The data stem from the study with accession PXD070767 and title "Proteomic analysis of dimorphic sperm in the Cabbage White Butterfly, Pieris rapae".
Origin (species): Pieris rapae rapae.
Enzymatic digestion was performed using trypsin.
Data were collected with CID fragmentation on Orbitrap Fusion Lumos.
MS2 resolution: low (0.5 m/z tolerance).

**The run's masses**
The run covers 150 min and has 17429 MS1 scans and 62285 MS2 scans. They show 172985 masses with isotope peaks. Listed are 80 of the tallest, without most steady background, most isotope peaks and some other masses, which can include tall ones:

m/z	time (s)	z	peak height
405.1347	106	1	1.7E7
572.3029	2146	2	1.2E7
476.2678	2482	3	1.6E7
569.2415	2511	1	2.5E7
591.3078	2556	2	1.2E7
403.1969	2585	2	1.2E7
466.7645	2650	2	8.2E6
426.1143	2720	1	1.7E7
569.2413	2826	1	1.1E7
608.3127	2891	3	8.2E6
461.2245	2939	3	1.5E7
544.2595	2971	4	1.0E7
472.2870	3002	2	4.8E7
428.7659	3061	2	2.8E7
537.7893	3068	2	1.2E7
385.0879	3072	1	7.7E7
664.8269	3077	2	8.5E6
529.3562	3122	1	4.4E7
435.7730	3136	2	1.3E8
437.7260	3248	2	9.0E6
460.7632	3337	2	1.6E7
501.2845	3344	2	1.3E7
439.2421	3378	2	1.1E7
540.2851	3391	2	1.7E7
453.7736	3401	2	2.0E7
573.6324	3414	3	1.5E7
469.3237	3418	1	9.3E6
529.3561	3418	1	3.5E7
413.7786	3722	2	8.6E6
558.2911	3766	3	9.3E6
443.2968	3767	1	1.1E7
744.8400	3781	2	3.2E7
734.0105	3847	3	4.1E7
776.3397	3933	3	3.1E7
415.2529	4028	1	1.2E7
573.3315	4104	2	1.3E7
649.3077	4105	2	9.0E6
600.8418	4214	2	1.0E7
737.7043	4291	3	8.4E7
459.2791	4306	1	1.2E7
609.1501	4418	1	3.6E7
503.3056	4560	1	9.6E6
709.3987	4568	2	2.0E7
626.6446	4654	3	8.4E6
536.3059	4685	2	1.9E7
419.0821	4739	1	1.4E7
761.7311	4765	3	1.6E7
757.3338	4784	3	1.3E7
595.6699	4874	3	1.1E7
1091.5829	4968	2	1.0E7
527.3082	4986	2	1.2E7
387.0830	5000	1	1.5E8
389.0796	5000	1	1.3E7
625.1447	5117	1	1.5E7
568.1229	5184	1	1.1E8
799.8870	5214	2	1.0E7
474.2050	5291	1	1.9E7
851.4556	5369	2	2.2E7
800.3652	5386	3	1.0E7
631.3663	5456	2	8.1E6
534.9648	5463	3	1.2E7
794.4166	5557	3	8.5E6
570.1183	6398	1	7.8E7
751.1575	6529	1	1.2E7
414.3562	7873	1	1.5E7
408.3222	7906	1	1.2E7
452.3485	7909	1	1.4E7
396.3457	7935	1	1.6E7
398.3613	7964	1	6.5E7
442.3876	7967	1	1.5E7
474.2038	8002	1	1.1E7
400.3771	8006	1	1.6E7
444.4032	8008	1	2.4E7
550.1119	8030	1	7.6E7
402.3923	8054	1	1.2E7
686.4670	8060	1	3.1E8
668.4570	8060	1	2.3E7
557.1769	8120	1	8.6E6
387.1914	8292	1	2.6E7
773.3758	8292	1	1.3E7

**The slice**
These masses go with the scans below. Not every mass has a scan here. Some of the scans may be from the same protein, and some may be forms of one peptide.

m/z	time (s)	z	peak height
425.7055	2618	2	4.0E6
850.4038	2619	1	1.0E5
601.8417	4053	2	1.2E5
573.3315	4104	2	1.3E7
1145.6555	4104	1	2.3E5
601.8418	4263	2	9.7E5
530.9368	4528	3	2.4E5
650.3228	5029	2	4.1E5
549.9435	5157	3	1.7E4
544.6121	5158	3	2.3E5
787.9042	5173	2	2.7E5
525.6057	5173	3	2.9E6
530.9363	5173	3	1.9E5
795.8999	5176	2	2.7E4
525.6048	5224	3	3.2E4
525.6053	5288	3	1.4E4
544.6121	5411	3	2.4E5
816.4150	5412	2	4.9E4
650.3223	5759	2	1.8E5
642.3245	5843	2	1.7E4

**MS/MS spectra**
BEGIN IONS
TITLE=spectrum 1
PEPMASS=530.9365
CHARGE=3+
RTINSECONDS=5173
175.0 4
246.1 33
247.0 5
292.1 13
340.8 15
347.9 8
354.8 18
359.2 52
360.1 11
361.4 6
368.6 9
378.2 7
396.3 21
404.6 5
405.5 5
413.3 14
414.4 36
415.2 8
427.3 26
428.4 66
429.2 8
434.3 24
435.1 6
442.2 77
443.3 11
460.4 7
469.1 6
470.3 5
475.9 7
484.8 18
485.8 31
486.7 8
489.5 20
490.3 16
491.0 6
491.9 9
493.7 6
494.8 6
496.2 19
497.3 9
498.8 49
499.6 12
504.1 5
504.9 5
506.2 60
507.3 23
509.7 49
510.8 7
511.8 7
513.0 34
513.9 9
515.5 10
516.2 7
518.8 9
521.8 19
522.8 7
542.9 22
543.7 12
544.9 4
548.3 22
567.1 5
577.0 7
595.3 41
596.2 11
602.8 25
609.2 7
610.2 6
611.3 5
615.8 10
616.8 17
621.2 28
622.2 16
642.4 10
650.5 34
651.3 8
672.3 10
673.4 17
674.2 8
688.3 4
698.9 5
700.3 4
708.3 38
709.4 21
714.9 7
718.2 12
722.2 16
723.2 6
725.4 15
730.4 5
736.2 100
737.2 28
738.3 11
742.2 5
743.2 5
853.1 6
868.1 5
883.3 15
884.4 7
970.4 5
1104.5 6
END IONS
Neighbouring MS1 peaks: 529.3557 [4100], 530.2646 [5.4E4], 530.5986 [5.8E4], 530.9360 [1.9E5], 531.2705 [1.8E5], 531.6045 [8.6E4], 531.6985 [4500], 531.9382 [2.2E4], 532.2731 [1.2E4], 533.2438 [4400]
Match: YKGFVLM[+15.9949]DDFLAR
Conf.: secure
Alternatives: none
Annotation: y_1 175.0; y_2 246.1; b_2 292.1; b_6^2 354.8; y_3 359.2; y_3+i 360.1; y_6^2 368.6; b_7^2 428.4; y_7^2 442.2; b_8^2 485.8; b_4 496.2; y_8^2 498.8; y_4 506.2; y_4+i 507.3; y_9^2 548.3; b_5 595.3; b_5+i 596.2; b_10^2 616.8; y_5 621.2; y_11^2 650.5; b_11^2 673.4; b_6 708.3; b_6+i 709.4; y_6-H2O 718.2; y_6 736.2; y_6+i 737.2; y_7 883.3; y_7+i 884.4; b_8 970.4

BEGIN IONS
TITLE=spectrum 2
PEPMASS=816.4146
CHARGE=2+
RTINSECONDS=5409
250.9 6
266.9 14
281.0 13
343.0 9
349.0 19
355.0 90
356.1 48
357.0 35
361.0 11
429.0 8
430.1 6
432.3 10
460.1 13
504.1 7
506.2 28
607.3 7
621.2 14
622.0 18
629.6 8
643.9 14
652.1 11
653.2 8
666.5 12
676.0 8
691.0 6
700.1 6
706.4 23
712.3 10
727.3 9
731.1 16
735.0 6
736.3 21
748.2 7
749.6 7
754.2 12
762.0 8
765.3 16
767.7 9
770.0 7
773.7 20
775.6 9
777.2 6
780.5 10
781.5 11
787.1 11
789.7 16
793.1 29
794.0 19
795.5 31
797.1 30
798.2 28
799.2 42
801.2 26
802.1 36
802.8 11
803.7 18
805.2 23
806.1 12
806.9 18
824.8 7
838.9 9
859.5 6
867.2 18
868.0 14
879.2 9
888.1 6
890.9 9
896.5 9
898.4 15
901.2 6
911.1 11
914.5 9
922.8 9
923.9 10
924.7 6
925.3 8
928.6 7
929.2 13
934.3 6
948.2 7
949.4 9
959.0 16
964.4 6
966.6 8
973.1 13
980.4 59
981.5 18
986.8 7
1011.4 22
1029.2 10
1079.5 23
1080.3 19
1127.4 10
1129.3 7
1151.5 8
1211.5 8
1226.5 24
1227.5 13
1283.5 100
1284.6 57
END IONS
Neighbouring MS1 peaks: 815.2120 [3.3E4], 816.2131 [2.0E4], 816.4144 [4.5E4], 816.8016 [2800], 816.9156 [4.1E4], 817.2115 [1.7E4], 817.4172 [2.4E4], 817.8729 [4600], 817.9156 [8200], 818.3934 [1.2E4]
Relative to scan 1, this peptide measures about 41.03 Da heavier. Recurring here: scan 1's y_4, y_5 and y_6. Moved by the same mass: that scan's b_8 to 1011.4.
Match: [+57.0215]-YKGFVLMDDFLAR
Conf.: favoured
Alternatives: none
Annotation: b_2 349.0; y_4 506.2; y_5 621.2; y_12^2 706.4; y_6 736.3; b_6 765.3; y_7 867.2; b_7 896.5; y_8 980.4; y_8+i 981.5; b_8 1011.4; y_9 1079.5; y_9+i 1080.3; y_10 1226.5; y_10+i 1227.5; y_11 1283.5; y_11+i 1284.6

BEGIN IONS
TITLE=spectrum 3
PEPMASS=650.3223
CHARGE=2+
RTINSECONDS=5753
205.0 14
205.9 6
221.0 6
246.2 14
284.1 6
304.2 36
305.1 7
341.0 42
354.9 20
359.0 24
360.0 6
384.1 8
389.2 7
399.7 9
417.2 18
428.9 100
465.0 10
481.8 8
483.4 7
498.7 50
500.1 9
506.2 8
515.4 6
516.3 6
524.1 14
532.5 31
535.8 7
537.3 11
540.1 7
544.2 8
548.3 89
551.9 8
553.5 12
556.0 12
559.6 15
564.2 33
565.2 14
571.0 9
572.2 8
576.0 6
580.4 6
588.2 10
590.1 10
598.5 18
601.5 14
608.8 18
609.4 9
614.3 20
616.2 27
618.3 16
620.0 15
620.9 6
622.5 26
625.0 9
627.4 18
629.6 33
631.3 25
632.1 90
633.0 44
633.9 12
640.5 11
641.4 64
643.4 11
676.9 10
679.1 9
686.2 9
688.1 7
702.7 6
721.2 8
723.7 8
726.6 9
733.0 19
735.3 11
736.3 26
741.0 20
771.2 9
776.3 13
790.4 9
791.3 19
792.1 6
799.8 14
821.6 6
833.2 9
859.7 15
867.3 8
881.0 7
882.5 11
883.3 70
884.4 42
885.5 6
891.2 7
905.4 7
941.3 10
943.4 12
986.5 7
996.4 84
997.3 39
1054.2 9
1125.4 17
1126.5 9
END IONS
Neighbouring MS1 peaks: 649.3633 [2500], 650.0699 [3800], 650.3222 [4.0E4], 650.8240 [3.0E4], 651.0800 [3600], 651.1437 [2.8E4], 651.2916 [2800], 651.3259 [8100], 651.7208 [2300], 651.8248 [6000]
Relative to scan 1, the neutral mass is about 291.16 Da lighter. The peaks in common include scan 1's y_2, y_3, y_4, y_6, y_7, y_8^2 and y_9^2. Moved by the same mass: that scan's b_4 to 205.0 (b_2 here), b_5 to 304.2 (b_3 here), b_6 to 417.2 (b_4 here).
Match: GFVLM[+15.9949]DDFLAR
Conf.: secure
Alternatives: none
Annotation: b_2 205.0; y_2 246.2; b_3 304.2; y_3 359.0; y_3+i 360.0; a_4 389.2; b_4 417.2; y_8^2 498.7; y_4 506.2; y_9^2 548.3; b_5 564.2; b_5+i 565.2; precursor-H2O^2 641.4; y_6 736.3; b_7-H2O 776.3; y_7 883.3; y_7+i 884.4; b_8 941.3; y_8 996.4; y_8+i 997.3; b_10 1125.4; b_10+i 1126.5

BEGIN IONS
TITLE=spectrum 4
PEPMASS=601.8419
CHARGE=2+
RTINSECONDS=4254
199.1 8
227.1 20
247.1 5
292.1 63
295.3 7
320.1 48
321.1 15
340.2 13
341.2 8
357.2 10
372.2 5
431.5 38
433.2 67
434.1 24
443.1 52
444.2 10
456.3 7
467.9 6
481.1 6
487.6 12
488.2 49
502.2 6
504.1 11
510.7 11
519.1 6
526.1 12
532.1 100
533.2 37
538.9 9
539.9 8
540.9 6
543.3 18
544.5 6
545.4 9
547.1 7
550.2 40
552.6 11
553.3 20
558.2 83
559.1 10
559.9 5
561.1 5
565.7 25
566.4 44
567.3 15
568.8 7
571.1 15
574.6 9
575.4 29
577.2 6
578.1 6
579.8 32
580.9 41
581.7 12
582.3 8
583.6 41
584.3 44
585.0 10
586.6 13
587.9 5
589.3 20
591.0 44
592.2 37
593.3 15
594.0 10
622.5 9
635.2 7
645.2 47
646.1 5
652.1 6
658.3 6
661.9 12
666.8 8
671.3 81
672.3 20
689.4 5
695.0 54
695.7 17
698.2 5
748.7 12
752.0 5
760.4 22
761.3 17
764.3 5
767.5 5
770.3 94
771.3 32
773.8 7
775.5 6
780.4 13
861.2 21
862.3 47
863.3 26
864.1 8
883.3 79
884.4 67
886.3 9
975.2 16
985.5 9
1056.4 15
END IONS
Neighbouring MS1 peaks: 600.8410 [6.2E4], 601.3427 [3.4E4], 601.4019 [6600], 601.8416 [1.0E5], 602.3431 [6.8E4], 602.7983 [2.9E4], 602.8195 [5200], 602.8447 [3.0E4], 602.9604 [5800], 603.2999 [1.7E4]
Match: [+57.0215]-VYLVLDPQAK
Conf.: favoured
Alternatives: none
Annotation: a_2 292.1; b_2 320.1; b_3 433.2; b_3+i 434.1; y_4 443.1; y_4+i 444.2; b_4 532.1; b_4+i 533.2; y_5 558.2; y_5+i 559.1; b_5 645.2; b_5+i 646.1; y_6 671.3; y_6+i 672.3; b_6 760.4; y_7 770.3; y_7+i 771.3; y_8 883.3; b_8 985.5; b_9 1056.4

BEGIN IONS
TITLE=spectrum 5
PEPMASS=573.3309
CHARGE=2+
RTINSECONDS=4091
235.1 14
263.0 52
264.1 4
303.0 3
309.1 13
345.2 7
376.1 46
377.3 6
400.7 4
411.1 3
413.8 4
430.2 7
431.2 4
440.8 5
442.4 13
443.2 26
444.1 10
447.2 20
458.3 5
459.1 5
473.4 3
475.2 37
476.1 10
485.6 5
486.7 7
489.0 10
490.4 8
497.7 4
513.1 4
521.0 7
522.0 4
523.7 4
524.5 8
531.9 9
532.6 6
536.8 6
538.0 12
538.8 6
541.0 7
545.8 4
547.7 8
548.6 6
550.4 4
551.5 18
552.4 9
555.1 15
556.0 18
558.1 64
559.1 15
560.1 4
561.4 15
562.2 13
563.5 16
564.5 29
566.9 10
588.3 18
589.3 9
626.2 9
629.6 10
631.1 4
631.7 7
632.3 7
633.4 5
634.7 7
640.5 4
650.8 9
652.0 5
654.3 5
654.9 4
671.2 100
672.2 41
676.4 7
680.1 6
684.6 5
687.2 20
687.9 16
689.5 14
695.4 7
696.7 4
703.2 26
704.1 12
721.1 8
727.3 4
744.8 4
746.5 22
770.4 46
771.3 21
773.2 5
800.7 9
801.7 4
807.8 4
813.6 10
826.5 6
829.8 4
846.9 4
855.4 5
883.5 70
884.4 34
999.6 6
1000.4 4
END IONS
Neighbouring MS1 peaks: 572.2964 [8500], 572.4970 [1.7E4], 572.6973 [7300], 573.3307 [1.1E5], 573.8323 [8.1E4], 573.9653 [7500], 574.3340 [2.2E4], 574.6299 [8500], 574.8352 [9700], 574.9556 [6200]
Match: VYLVLDPQAK
Conf.: secure
Alternatives: none
Annotation: a_2 235.1; b_2 263.0; b_3 376.1; b_3+i 377.3; y_8^2 442.4; y_4 443.2; y_4+i 444.1; a_4 447.2; b_4 475.2; b_4+i 476.1; y_5 558.1; y_5+i 559.1; precursor-H2O^2 564.5; b_5 588.3; b_5+i 589.3; y_6-NH3 654.3; y_6 671.2; y_6+i 672.2; b_6 703.2; b_6+i 704.1; y_7 770.4; y_7+i 771.3; y_8 883.5; y_8+i 884.4

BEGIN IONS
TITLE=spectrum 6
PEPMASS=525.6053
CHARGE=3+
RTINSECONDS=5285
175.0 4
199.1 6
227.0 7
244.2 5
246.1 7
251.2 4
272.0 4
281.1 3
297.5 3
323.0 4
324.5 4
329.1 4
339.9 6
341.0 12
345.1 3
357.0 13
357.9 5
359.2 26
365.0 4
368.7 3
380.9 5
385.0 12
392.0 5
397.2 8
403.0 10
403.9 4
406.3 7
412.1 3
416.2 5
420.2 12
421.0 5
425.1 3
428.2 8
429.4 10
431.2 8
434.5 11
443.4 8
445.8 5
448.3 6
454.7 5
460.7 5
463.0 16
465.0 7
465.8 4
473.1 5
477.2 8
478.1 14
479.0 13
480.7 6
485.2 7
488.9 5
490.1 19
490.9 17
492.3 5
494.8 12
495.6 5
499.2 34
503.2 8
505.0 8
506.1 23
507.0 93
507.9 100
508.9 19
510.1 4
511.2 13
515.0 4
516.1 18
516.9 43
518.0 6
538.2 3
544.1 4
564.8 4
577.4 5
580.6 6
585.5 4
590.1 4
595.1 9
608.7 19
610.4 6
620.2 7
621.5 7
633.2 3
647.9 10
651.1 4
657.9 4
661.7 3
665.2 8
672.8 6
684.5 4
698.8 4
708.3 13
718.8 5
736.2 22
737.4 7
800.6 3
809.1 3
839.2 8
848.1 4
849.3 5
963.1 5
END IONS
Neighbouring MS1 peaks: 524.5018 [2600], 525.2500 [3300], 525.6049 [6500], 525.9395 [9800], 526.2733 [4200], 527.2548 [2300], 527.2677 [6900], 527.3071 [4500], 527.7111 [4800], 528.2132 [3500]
Relative to scan 1, this peptide measures about 15.99 Da lighter. Shared peaks include scan 1's b_5, b_6, y_2, y_3, y_4 and y_6. Shifted by that mass, divided by the ion's charge: that scan's b_7^2 to 420.2, b_10^2 to 608.7, b_11^2 to 665.2, y_7^2 to 434.5.
Match: YKGFVLMDDFLAR
Conf.: secure
Alternatives: none
Annotation: y_2 246.1; y_3-H2O 341.0; y_3 359.2; b_7^2 420.2; y_7^2 434.5; b_4-H2O or b_8^2 478.1; y_4 506.1; b_5 595.1; b_10^2 608.7; b_11^2 665.2; b_6 708.3; y_6 736.2; y_6+i 737.4

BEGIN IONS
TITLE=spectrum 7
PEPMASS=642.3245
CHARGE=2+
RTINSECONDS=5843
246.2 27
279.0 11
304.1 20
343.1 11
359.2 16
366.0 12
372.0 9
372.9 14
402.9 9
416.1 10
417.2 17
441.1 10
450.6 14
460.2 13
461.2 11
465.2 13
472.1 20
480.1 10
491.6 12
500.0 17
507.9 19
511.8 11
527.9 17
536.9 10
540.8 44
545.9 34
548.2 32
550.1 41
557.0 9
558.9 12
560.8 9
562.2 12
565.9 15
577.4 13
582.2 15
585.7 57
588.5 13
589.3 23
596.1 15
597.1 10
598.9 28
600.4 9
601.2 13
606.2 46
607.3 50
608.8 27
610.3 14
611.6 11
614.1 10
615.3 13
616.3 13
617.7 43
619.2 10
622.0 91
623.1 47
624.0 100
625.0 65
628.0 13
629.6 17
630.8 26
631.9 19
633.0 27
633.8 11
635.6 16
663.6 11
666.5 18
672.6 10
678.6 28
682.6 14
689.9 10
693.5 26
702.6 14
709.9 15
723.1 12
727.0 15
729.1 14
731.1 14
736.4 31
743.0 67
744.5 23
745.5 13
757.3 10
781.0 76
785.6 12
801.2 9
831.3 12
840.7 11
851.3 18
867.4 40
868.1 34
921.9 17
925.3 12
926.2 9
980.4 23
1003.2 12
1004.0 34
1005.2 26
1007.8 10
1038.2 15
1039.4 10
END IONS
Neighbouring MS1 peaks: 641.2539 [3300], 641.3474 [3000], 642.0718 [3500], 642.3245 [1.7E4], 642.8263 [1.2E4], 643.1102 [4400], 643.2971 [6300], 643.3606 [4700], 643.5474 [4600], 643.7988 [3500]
Against scan 3, the neutral mass is about 16.00 Da lighter. Recurring here: that scan's b_3, b_4, y_2, y_3 and y_6. Moved by the same mass, divided by the ion's charge: that scan's b_5 to 548.2, b_8 to 925.3, y_7 to 867.4, y_8 to 980.4, y_9^2 to 540.8.
Match: GFVLMDDFLAR
Conf.: probable
Alternatives: none
Annotation: y_2 246.2; b_3 304.1; y_3 359.2; b_4 417.2; y_9^2 540.8; b_5 548.2; y_6 736.4; y_7 867.4; b_8 925.3; y_8 980.4

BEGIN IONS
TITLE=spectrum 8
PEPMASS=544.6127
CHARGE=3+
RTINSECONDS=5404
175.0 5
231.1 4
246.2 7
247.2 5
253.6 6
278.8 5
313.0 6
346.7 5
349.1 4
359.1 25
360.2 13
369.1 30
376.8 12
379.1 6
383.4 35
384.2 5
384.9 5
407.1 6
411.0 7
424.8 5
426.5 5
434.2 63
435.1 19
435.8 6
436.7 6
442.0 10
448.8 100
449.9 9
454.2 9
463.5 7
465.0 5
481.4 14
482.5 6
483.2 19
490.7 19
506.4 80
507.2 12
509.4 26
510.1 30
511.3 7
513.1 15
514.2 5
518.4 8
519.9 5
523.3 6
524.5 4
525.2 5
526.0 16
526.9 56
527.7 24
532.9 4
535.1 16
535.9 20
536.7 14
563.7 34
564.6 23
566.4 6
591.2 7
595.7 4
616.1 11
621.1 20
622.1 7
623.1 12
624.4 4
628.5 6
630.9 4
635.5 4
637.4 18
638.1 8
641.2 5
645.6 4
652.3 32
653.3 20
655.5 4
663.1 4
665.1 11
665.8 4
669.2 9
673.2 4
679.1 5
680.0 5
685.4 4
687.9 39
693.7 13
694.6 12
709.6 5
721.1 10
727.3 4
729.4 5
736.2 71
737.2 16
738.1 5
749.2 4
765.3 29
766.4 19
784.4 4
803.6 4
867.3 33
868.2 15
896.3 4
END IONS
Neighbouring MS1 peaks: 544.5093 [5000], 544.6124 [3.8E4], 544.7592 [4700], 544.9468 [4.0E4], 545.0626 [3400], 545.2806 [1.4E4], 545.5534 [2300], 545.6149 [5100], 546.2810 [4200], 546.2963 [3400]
Relative to scan 6, this peptide measures about 57.02 Da heavier. Recurring here: that scan's y_3, y_6 and y_7^2. Shifted by that mass, divided by the ion's charge: that scan's b_5 to 652.3, b_6 to 765.3, b_7^2 to 448.8, b_10^2 to 637.4, b_11^2 to 693.7.
Match: [+57.0215]-YKGFVLMDDFLAR
Conf.: uncertain
Alternatives: none
Annotation: b_2 349.1; y_3 359.1; y_6^2 369.1; b_6^2 383.4; y_7^2 434.2; b_7^2 448.8; y_8^2 490.7; b_8^2 or y_4 506.4; b_4-H2O 535.1; b_9^2 563.7; y_5 621.1; y_5+i 622.1; b_10^2 637.4; b_5 652.3; b_11^2 693.7; y_6 736.2; y_6+i 737.2; b_6 765.3; y_7 867.3; y_7+i 868.2; b_7 896.3

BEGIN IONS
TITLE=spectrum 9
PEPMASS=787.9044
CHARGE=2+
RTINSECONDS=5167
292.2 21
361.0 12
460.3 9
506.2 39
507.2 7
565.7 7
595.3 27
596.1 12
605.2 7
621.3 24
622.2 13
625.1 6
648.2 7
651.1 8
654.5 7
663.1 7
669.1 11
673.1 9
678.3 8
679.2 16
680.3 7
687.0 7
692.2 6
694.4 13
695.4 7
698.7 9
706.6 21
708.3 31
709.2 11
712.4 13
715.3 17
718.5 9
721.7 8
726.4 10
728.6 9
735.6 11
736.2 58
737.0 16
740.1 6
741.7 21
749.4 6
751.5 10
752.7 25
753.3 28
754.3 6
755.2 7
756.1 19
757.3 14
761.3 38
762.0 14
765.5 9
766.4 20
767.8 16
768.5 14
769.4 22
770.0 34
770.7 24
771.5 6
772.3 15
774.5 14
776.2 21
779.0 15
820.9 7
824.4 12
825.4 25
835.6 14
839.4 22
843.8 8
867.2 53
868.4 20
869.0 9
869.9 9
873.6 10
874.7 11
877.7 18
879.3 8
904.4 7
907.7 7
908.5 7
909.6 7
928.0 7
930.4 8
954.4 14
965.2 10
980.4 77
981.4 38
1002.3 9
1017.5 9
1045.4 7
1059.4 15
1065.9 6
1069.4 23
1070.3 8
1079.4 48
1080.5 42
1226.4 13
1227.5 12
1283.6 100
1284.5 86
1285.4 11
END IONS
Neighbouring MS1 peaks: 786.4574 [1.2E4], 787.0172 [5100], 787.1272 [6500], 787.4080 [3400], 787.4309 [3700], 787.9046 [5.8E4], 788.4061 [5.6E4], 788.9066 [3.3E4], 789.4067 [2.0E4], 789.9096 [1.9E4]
The same neutral mass as scan 6, at another charge, but 2 min earlier. Recurring here: scan 6's b_5, b_6, y_4 and y_6.
Match: YKGFVLMDDFLAR
Conf.: secure
Alternatives: none
Annotation: b_2 292.2; y_4 506.2; y_4+i 507.2; b_5 595.3; b_5+i 596.1; y_5 621.3; y_5+i 622.2; b_6 708.3; b_6+i 709.2; y_6 736.2; y_6+i 737.0; precursor-H2O^2 779.0; b_7 839.4; y_7 867.2; y_7+i 868.4; b_8 954.4; y_8 980.4; y_8+i 981.4; b_9 1069.4; b_9+i 1070.3; y_9 1079.4; y_10 1226.4; y_10+i 1227.5; y_11 1283.6; y_11+i 1284.5

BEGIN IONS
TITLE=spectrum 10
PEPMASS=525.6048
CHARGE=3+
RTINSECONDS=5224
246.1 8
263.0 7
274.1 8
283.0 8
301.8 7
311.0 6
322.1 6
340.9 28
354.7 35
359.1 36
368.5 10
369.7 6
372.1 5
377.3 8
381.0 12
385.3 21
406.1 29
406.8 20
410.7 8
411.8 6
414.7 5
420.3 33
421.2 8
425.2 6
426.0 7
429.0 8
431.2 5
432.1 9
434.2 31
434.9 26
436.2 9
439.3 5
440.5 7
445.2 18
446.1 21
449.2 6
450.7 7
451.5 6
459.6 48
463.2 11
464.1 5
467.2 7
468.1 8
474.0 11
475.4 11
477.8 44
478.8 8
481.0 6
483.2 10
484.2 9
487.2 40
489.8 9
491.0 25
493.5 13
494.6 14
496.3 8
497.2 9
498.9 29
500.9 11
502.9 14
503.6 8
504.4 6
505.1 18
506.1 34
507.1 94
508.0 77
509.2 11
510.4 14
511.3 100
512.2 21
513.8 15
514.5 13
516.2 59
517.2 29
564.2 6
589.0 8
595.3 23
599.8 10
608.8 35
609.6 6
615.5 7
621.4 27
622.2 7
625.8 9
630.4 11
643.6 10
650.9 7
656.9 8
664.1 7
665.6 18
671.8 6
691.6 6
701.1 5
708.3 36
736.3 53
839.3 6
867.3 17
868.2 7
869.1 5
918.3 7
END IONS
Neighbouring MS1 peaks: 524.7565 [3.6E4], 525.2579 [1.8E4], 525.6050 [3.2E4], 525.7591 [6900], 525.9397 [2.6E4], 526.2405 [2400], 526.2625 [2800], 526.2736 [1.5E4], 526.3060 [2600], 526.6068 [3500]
Same precursor as scan 6. Shared peaks include that scan's b_7^2, b_10^2, b_11^2, y_2, y_3, y_4, y_6 and y_7^2.
Match: YKGFVLMDDFLAR
Conf.: secure
Alternatives: none
Annotation: y_2 246.1; b_6^2 354.7; y_3 359.1; y_6^2 368.5; b_7^2 420.3; y_7^2 434.2; b_8^2 477.8; y_8^2 491.0; b_4 496.3; y_4 506.1; b_5 595.3; b_10^2 608.8; y_5 621.4; b_11^2 665.6; b_6 708.3; y_6 736.3; b_7 839.3; y_7 867.3; y_7+i 868.2

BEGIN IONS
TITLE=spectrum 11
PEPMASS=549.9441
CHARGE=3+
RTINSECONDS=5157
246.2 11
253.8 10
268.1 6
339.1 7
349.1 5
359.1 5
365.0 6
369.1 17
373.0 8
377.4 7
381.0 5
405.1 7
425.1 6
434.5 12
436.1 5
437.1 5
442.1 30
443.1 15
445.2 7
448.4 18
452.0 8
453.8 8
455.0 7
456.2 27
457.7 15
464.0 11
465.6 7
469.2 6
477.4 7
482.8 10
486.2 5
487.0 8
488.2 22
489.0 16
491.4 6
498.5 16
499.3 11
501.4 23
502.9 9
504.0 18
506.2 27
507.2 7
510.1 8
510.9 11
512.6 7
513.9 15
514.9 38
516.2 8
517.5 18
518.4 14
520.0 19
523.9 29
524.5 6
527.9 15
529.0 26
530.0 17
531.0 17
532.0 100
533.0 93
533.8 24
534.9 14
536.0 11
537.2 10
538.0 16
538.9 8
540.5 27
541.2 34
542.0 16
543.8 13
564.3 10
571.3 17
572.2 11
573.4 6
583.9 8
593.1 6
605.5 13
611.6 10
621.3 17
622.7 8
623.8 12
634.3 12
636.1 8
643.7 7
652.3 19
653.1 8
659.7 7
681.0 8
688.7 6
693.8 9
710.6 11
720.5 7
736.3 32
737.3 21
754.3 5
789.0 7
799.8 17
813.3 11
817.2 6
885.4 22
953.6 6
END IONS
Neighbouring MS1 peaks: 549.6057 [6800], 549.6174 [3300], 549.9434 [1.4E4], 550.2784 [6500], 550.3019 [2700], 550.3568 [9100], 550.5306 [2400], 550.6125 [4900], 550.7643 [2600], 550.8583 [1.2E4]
Compared with scan 1, this peptide measures about 57.02 Da heavier. Recurring here: that scan's y_2, y_3, y_4, y_5, y_6 and y_7^2. Shifted by that mass: scan 1's b_2 to 349.1, b_5 to 652.3.
Match: [+57.0215]-YKGFVLM[+15.9949]DDFLAR
Conf.: favoured
Alternatives: none
Annotation: y_2 246.2; b_2 349.1; y_3 359.1; y_7^2 442.1; y_4-H2O 488.2; y_4 506.2; y_4+i 507.2; y_5 621.3; b_5-H2O 634.3; b_5 652.3; b_5+i 653.1; y_6 736.3

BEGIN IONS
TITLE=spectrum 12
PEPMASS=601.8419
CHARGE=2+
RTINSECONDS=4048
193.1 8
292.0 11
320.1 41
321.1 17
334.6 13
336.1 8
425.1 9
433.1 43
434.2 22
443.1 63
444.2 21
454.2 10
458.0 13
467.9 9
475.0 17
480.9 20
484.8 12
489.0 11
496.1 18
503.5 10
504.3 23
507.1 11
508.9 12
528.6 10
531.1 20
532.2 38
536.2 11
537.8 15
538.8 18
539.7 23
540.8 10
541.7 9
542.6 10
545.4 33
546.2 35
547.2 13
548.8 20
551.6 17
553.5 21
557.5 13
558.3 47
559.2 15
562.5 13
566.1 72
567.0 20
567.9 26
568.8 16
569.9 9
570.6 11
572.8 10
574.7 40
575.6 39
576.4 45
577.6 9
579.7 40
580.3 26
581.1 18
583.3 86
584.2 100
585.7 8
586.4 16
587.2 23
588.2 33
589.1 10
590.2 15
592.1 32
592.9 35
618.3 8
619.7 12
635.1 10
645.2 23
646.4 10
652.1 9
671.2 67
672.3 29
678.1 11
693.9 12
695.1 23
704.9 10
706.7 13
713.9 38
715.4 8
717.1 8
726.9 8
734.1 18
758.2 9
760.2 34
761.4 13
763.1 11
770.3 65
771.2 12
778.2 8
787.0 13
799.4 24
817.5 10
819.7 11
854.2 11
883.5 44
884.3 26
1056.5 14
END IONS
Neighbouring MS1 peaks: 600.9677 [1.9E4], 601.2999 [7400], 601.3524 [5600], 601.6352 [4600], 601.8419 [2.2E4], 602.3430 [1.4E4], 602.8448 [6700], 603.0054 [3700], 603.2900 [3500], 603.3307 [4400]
Compared with scan 5, the neutral mass is about 57.02 Da heavier. Shared peaks include that scan's y_4, y_5, y_6, y_7 and y_8. Moved by the same mass: scan 5's b_2 to 320.1, b_3 to 433.1, b_4 to 532.2, b_5 to 645.2, b_6 to 760.2.
Match: [+57.0215]-VYLVLDPQAK
Conf.: favoured
Alternatives: none
Annotation: a_2 292.0; b_2 320.1; y_4-H2O 425.1; b_3 433.1; y_4 443.1; y_4+i 444.2; b_4 532.2; y_5 558.3; y_5+i 559.2; precursor-H2O^2 592.9; b_5 645.2; y_6 671.2; y_6+i 672.3; b_6 760.2; b_6+i 761.4; y_7 770.3; y_7+i 771.2; y_8 883.5; y_8+i 884.3; b_9 1056.5

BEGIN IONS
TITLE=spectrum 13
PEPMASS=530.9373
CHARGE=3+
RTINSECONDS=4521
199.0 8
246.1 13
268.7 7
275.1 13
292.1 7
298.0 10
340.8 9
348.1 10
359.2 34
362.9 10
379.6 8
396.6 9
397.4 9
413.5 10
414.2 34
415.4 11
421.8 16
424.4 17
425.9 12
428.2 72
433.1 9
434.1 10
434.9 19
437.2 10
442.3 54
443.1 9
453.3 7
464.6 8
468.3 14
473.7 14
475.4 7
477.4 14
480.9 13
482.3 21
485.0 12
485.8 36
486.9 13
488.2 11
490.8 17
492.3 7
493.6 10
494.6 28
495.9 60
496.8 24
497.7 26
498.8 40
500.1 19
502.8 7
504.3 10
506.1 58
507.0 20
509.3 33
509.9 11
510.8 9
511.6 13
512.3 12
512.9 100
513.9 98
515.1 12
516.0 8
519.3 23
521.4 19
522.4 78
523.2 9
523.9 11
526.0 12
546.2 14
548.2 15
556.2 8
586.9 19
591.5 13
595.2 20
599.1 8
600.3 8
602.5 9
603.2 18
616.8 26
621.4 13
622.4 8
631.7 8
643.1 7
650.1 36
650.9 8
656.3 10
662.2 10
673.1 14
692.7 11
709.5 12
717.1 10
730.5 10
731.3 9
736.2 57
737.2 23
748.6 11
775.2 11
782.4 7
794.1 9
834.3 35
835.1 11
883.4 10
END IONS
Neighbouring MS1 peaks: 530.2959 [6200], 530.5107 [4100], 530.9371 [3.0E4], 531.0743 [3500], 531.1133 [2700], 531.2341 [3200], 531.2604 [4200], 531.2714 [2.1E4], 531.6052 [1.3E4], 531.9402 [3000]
Same precursor as scan 1, but 11 min earlier. Shared peaks include scan 1's y_3, y_4, y_6, y_7, y_7^2, y_8^2, y_9^2 and y_11^2.
Match: YKGFVLM[+15.9949]DDFLAR
Conf.: secure
Alternatives: none
Annotation: y_2 246.1; b_2 292.1; y_3 359.2; b_7^2 428.2; y_7^2 442.3; b_8^2 485.8; y_8^2 498.8; y_4 506.1; y_4+i 507.0; y_9^2 548.2; b_5 595.2; b_10^2 616.8; y_11^2 650.1; y_6 736.2; y_6+i 737.2; y_7 883.4

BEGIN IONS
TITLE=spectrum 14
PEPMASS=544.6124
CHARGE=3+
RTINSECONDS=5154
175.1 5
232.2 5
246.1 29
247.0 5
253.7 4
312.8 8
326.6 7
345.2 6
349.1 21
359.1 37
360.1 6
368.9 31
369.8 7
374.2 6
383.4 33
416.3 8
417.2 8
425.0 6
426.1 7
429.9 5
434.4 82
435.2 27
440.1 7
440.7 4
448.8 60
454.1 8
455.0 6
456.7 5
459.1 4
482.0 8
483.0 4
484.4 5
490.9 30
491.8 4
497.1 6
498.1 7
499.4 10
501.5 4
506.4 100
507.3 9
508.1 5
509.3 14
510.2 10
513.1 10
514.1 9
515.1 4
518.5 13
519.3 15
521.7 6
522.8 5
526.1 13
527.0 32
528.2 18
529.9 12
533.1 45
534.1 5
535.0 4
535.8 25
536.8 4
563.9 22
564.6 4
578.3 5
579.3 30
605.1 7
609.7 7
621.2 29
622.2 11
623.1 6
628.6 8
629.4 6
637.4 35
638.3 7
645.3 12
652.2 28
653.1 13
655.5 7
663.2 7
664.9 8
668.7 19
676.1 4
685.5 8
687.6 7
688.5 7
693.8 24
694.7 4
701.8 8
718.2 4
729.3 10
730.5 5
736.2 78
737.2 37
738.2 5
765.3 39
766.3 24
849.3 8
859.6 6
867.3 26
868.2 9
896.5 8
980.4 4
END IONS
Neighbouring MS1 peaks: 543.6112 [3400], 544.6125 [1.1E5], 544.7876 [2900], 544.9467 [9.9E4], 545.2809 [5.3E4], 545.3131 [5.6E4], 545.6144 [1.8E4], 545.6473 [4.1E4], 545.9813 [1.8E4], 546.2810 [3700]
Relative to scan 9, this peptide measures about 57.02 Da heavier. Recurring here: that scan's y_5, y_6, y_7 and y_8. Shifted by that mass: that scan's b_2 to 349.1, b_5 to 652.2, b_6 to 765.3, b_7 to 896.5.
Match: [+57.0215]-YKGFVLMDDFLAR
Conf.: favoured
Alternatives: none
Annotation: y_1 175.1; y_2 246.1; b_2 349.1; y_3 359.1; y_3+i 360.1; y_6^2 368.9; b_6^2 383.4; y_7^2 434.4; b_7^2 448.8; y_8^2 490.9; b_8^2 506.4; b_9^2 563.9; y_5 621.2; y_5+i 622.2; b_10^2 637.4; b_5 652.2; b_5+i 653.1; b_11^2 693.8; b_12^2 729.3; y_6 736.2; y_6+i 737.2; b_6 765.3; b_6+i 766.3; y_7-H2O 849.3; y_7 867.3; y_7+i 868.2; b_7 896.5; y_8 980.4

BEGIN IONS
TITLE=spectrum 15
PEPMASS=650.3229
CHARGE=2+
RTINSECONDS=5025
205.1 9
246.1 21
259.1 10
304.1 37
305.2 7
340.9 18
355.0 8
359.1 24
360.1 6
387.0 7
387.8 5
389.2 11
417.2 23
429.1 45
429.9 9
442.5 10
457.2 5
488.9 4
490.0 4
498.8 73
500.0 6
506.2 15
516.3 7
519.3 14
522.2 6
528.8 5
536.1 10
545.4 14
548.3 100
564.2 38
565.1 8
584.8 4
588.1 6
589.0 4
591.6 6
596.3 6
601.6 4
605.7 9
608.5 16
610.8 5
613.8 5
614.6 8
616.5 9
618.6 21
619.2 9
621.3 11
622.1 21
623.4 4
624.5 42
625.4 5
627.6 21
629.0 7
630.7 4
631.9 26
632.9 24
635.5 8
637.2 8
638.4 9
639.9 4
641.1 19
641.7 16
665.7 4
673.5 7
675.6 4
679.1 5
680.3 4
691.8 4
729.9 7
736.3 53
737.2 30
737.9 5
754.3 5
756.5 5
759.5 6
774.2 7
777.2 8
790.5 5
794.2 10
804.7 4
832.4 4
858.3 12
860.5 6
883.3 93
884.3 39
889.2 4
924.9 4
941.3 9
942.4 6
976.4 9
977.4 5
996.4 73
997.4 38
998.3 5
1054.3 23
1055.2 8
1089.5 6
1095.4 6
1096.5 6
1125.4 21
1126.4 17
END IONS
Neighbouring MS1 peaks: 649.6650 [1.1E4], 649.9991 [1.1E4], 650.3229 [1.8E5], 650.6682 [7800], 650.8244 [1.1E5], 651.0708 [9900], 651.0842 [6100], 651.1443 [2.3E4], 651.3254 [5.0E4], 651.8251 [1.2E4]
The same precursor as scan 3, but 12 min earlier. The peaks in common include that scan's y_2, y_3, y_4, y_6, y_7, y_8, y_8^2 and y_9^2.
Match: GFVLM[+15.9949]DDFLAR
Conf.: secure
Alternatives: none
Annotation: b_2 205.1; y_2 246.1; b_3 304.1; y_3 359.1; y_3+i 360.1; a_4 389.2; b_4 417.2; y_8^2 498.8; y_4 506.2; y_9^2 548.3; b_5 564.2; b_5+i 565.1; y_5 621.3; b_6 679.1; y_6 736.3; y_6+i 737.2; b_7 794.2; y_7 883.3; y_7+i 884.3; b_8 941.3; b_8+i 942.4; y_8 996.4; y_8+i 997.4; b_9 1054.3; b_9+i 1055.2; y_9 1095.4; b_10 1125.4; b_10+i 1126.4

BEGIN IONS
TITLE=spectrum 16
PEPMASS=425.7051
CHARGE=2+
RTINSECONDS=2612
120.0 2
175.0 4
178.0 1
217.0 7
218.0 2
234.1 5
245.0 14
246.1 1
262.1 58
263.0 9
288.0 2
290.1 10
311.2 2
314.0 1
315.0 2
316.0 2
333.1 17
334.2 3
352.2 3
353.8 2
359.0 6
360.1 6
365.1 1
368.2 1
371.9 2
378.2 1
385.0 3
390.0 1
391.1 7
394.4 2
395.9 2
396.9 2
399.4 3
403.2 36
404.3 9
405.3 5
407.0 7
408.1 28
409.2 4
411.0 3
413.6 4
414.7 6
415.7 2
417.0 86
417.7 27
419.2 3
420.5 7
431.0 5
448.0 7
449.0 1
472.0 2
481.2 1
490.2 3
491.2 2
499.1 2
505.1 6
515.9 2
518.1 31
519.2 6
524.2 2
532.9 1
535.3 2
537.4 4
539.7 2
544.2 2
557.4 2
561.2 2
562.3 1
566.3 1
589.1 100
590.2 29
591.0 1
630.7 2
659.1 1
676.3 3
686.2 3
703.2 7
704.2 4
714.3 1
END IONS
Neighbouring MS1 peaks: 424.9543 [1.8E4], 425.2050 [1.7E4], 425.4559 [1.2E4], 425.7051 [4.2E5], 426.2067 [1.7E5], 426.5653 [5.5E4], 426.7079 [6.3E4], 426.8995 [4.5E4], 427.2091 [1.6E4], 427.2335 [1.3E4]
Match: FNADLDR
Conf.: secure
Alternatives: none
Annotation: y_1 175.0; a_2 234.1; b_2-NH3 245.0; b_2 262.1; y_2 290.1; b_3 333.1; y_3 403.2; y_3+i 404.3; precursor-H2O^2 417.0; b_4-NH3 431.0; b_4 448.0; b_4+i 449.0; y_4 518.1; y_4+i 519.2; y_5 589.1; y_5+i 590.2; b_6 676.3; y_6-NH3 686.2; y_6 703.2

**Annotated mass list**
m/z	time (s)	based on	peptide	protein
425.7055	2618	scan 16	FNADLDR	Uncharacterized protein (A0A821NLR2)
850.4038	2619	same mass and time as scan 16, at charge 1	FNADLDR	Uncharacterized protein (A0A821NLR2)
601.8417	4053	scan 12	[+57.0215]-VYLVLDPQAK (uncertain)	Uncharacterized protein (A0A821NLR2), if the peptide is right
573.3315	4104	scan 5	VYLVLDPQAK	Uncharacterized protein (A0A821NLR2)
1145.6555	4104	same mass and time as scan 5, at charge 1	VYLVLDPQAK	Uncharacterized protein (A0A821NLR2)
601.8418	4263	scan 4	[+57.0215]-VYLVLDPQAK (uncertain)	Uncharacterized protein (A0A821NLR2), if the peptide is right
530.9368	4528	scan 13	YKGFVLM[+15.9949]DDFLAR	Uncharacterized protein (A0A821NLR2)
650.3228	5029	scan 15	GFVLM[+15.9949]DDFLAR	Uncharacterized protein (A0A821NLR2)
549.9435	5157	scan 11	[+57.0215]-YKGFVLM[+15.9949]DDFLAR (uncertain)	Uncharacterized protein (A0A821NLR2), if the peptide is right
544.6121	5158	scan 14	[+57.0215]-YKGFVLMDDFLAR (uncertain)	Uncharacterized protein (A0A821NLR2), if the peptide is right
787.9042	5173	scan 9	YKGFVLMDDFLAR	Uncharacterized protein (A0A821NLR2)
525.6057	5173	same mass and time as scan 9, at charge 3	YKGFVLMDDFLAR	Uncharacterized protein (A0A821NLR2)
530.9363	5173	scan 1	YKGFVLM[+15.9949]DDFLAR	Uncharacterized protein (A0A821NLR2)
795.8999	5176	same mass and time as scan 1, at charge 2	YKGFVLM[+15.9949]DDFLAR	Uncharacterized protein (A0A821NLR2)
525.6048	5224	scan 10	YKGFVLMDDFLAR	Uncharacterized protein (A0A821NLR2)
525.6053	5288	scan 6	YKGFVLMDDFLAR	Uncharacterized protein (A0A821NLR2)
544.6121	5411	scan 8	[+57.0215]-YKGFVLMDDFLAR (uncertain)	Uncharacterized protein (A0A821NLR2), if the peptide is right
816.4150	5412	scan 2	[+57.0215]-YKGFVLMDDFLAR (uncertain)	Uncharacterized protein (A0A821NLR2), if the peptide is right
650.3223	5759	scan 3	GFVLM[+15.9949]DDFLAR	Uncharacterized protein (A0A821NLR2)
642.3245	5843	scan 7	GFVLMDDFLAR	Uncharacterized protein (A0A821NLR2)

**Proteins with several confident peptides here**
- Scans 1, 3, 5, 6, 7, 9, 10, 13, 15 and 16: 4 peptides of Uncharacterized protein (PMACD_LOCUS2881, A0A821NLR2, Pieris macdunnoughi). These scans cover residues 37-43, 130-139 and 174-186 of its 235 residues. Scans 2, 4, 8, 11, 12 and 14 may belong here too.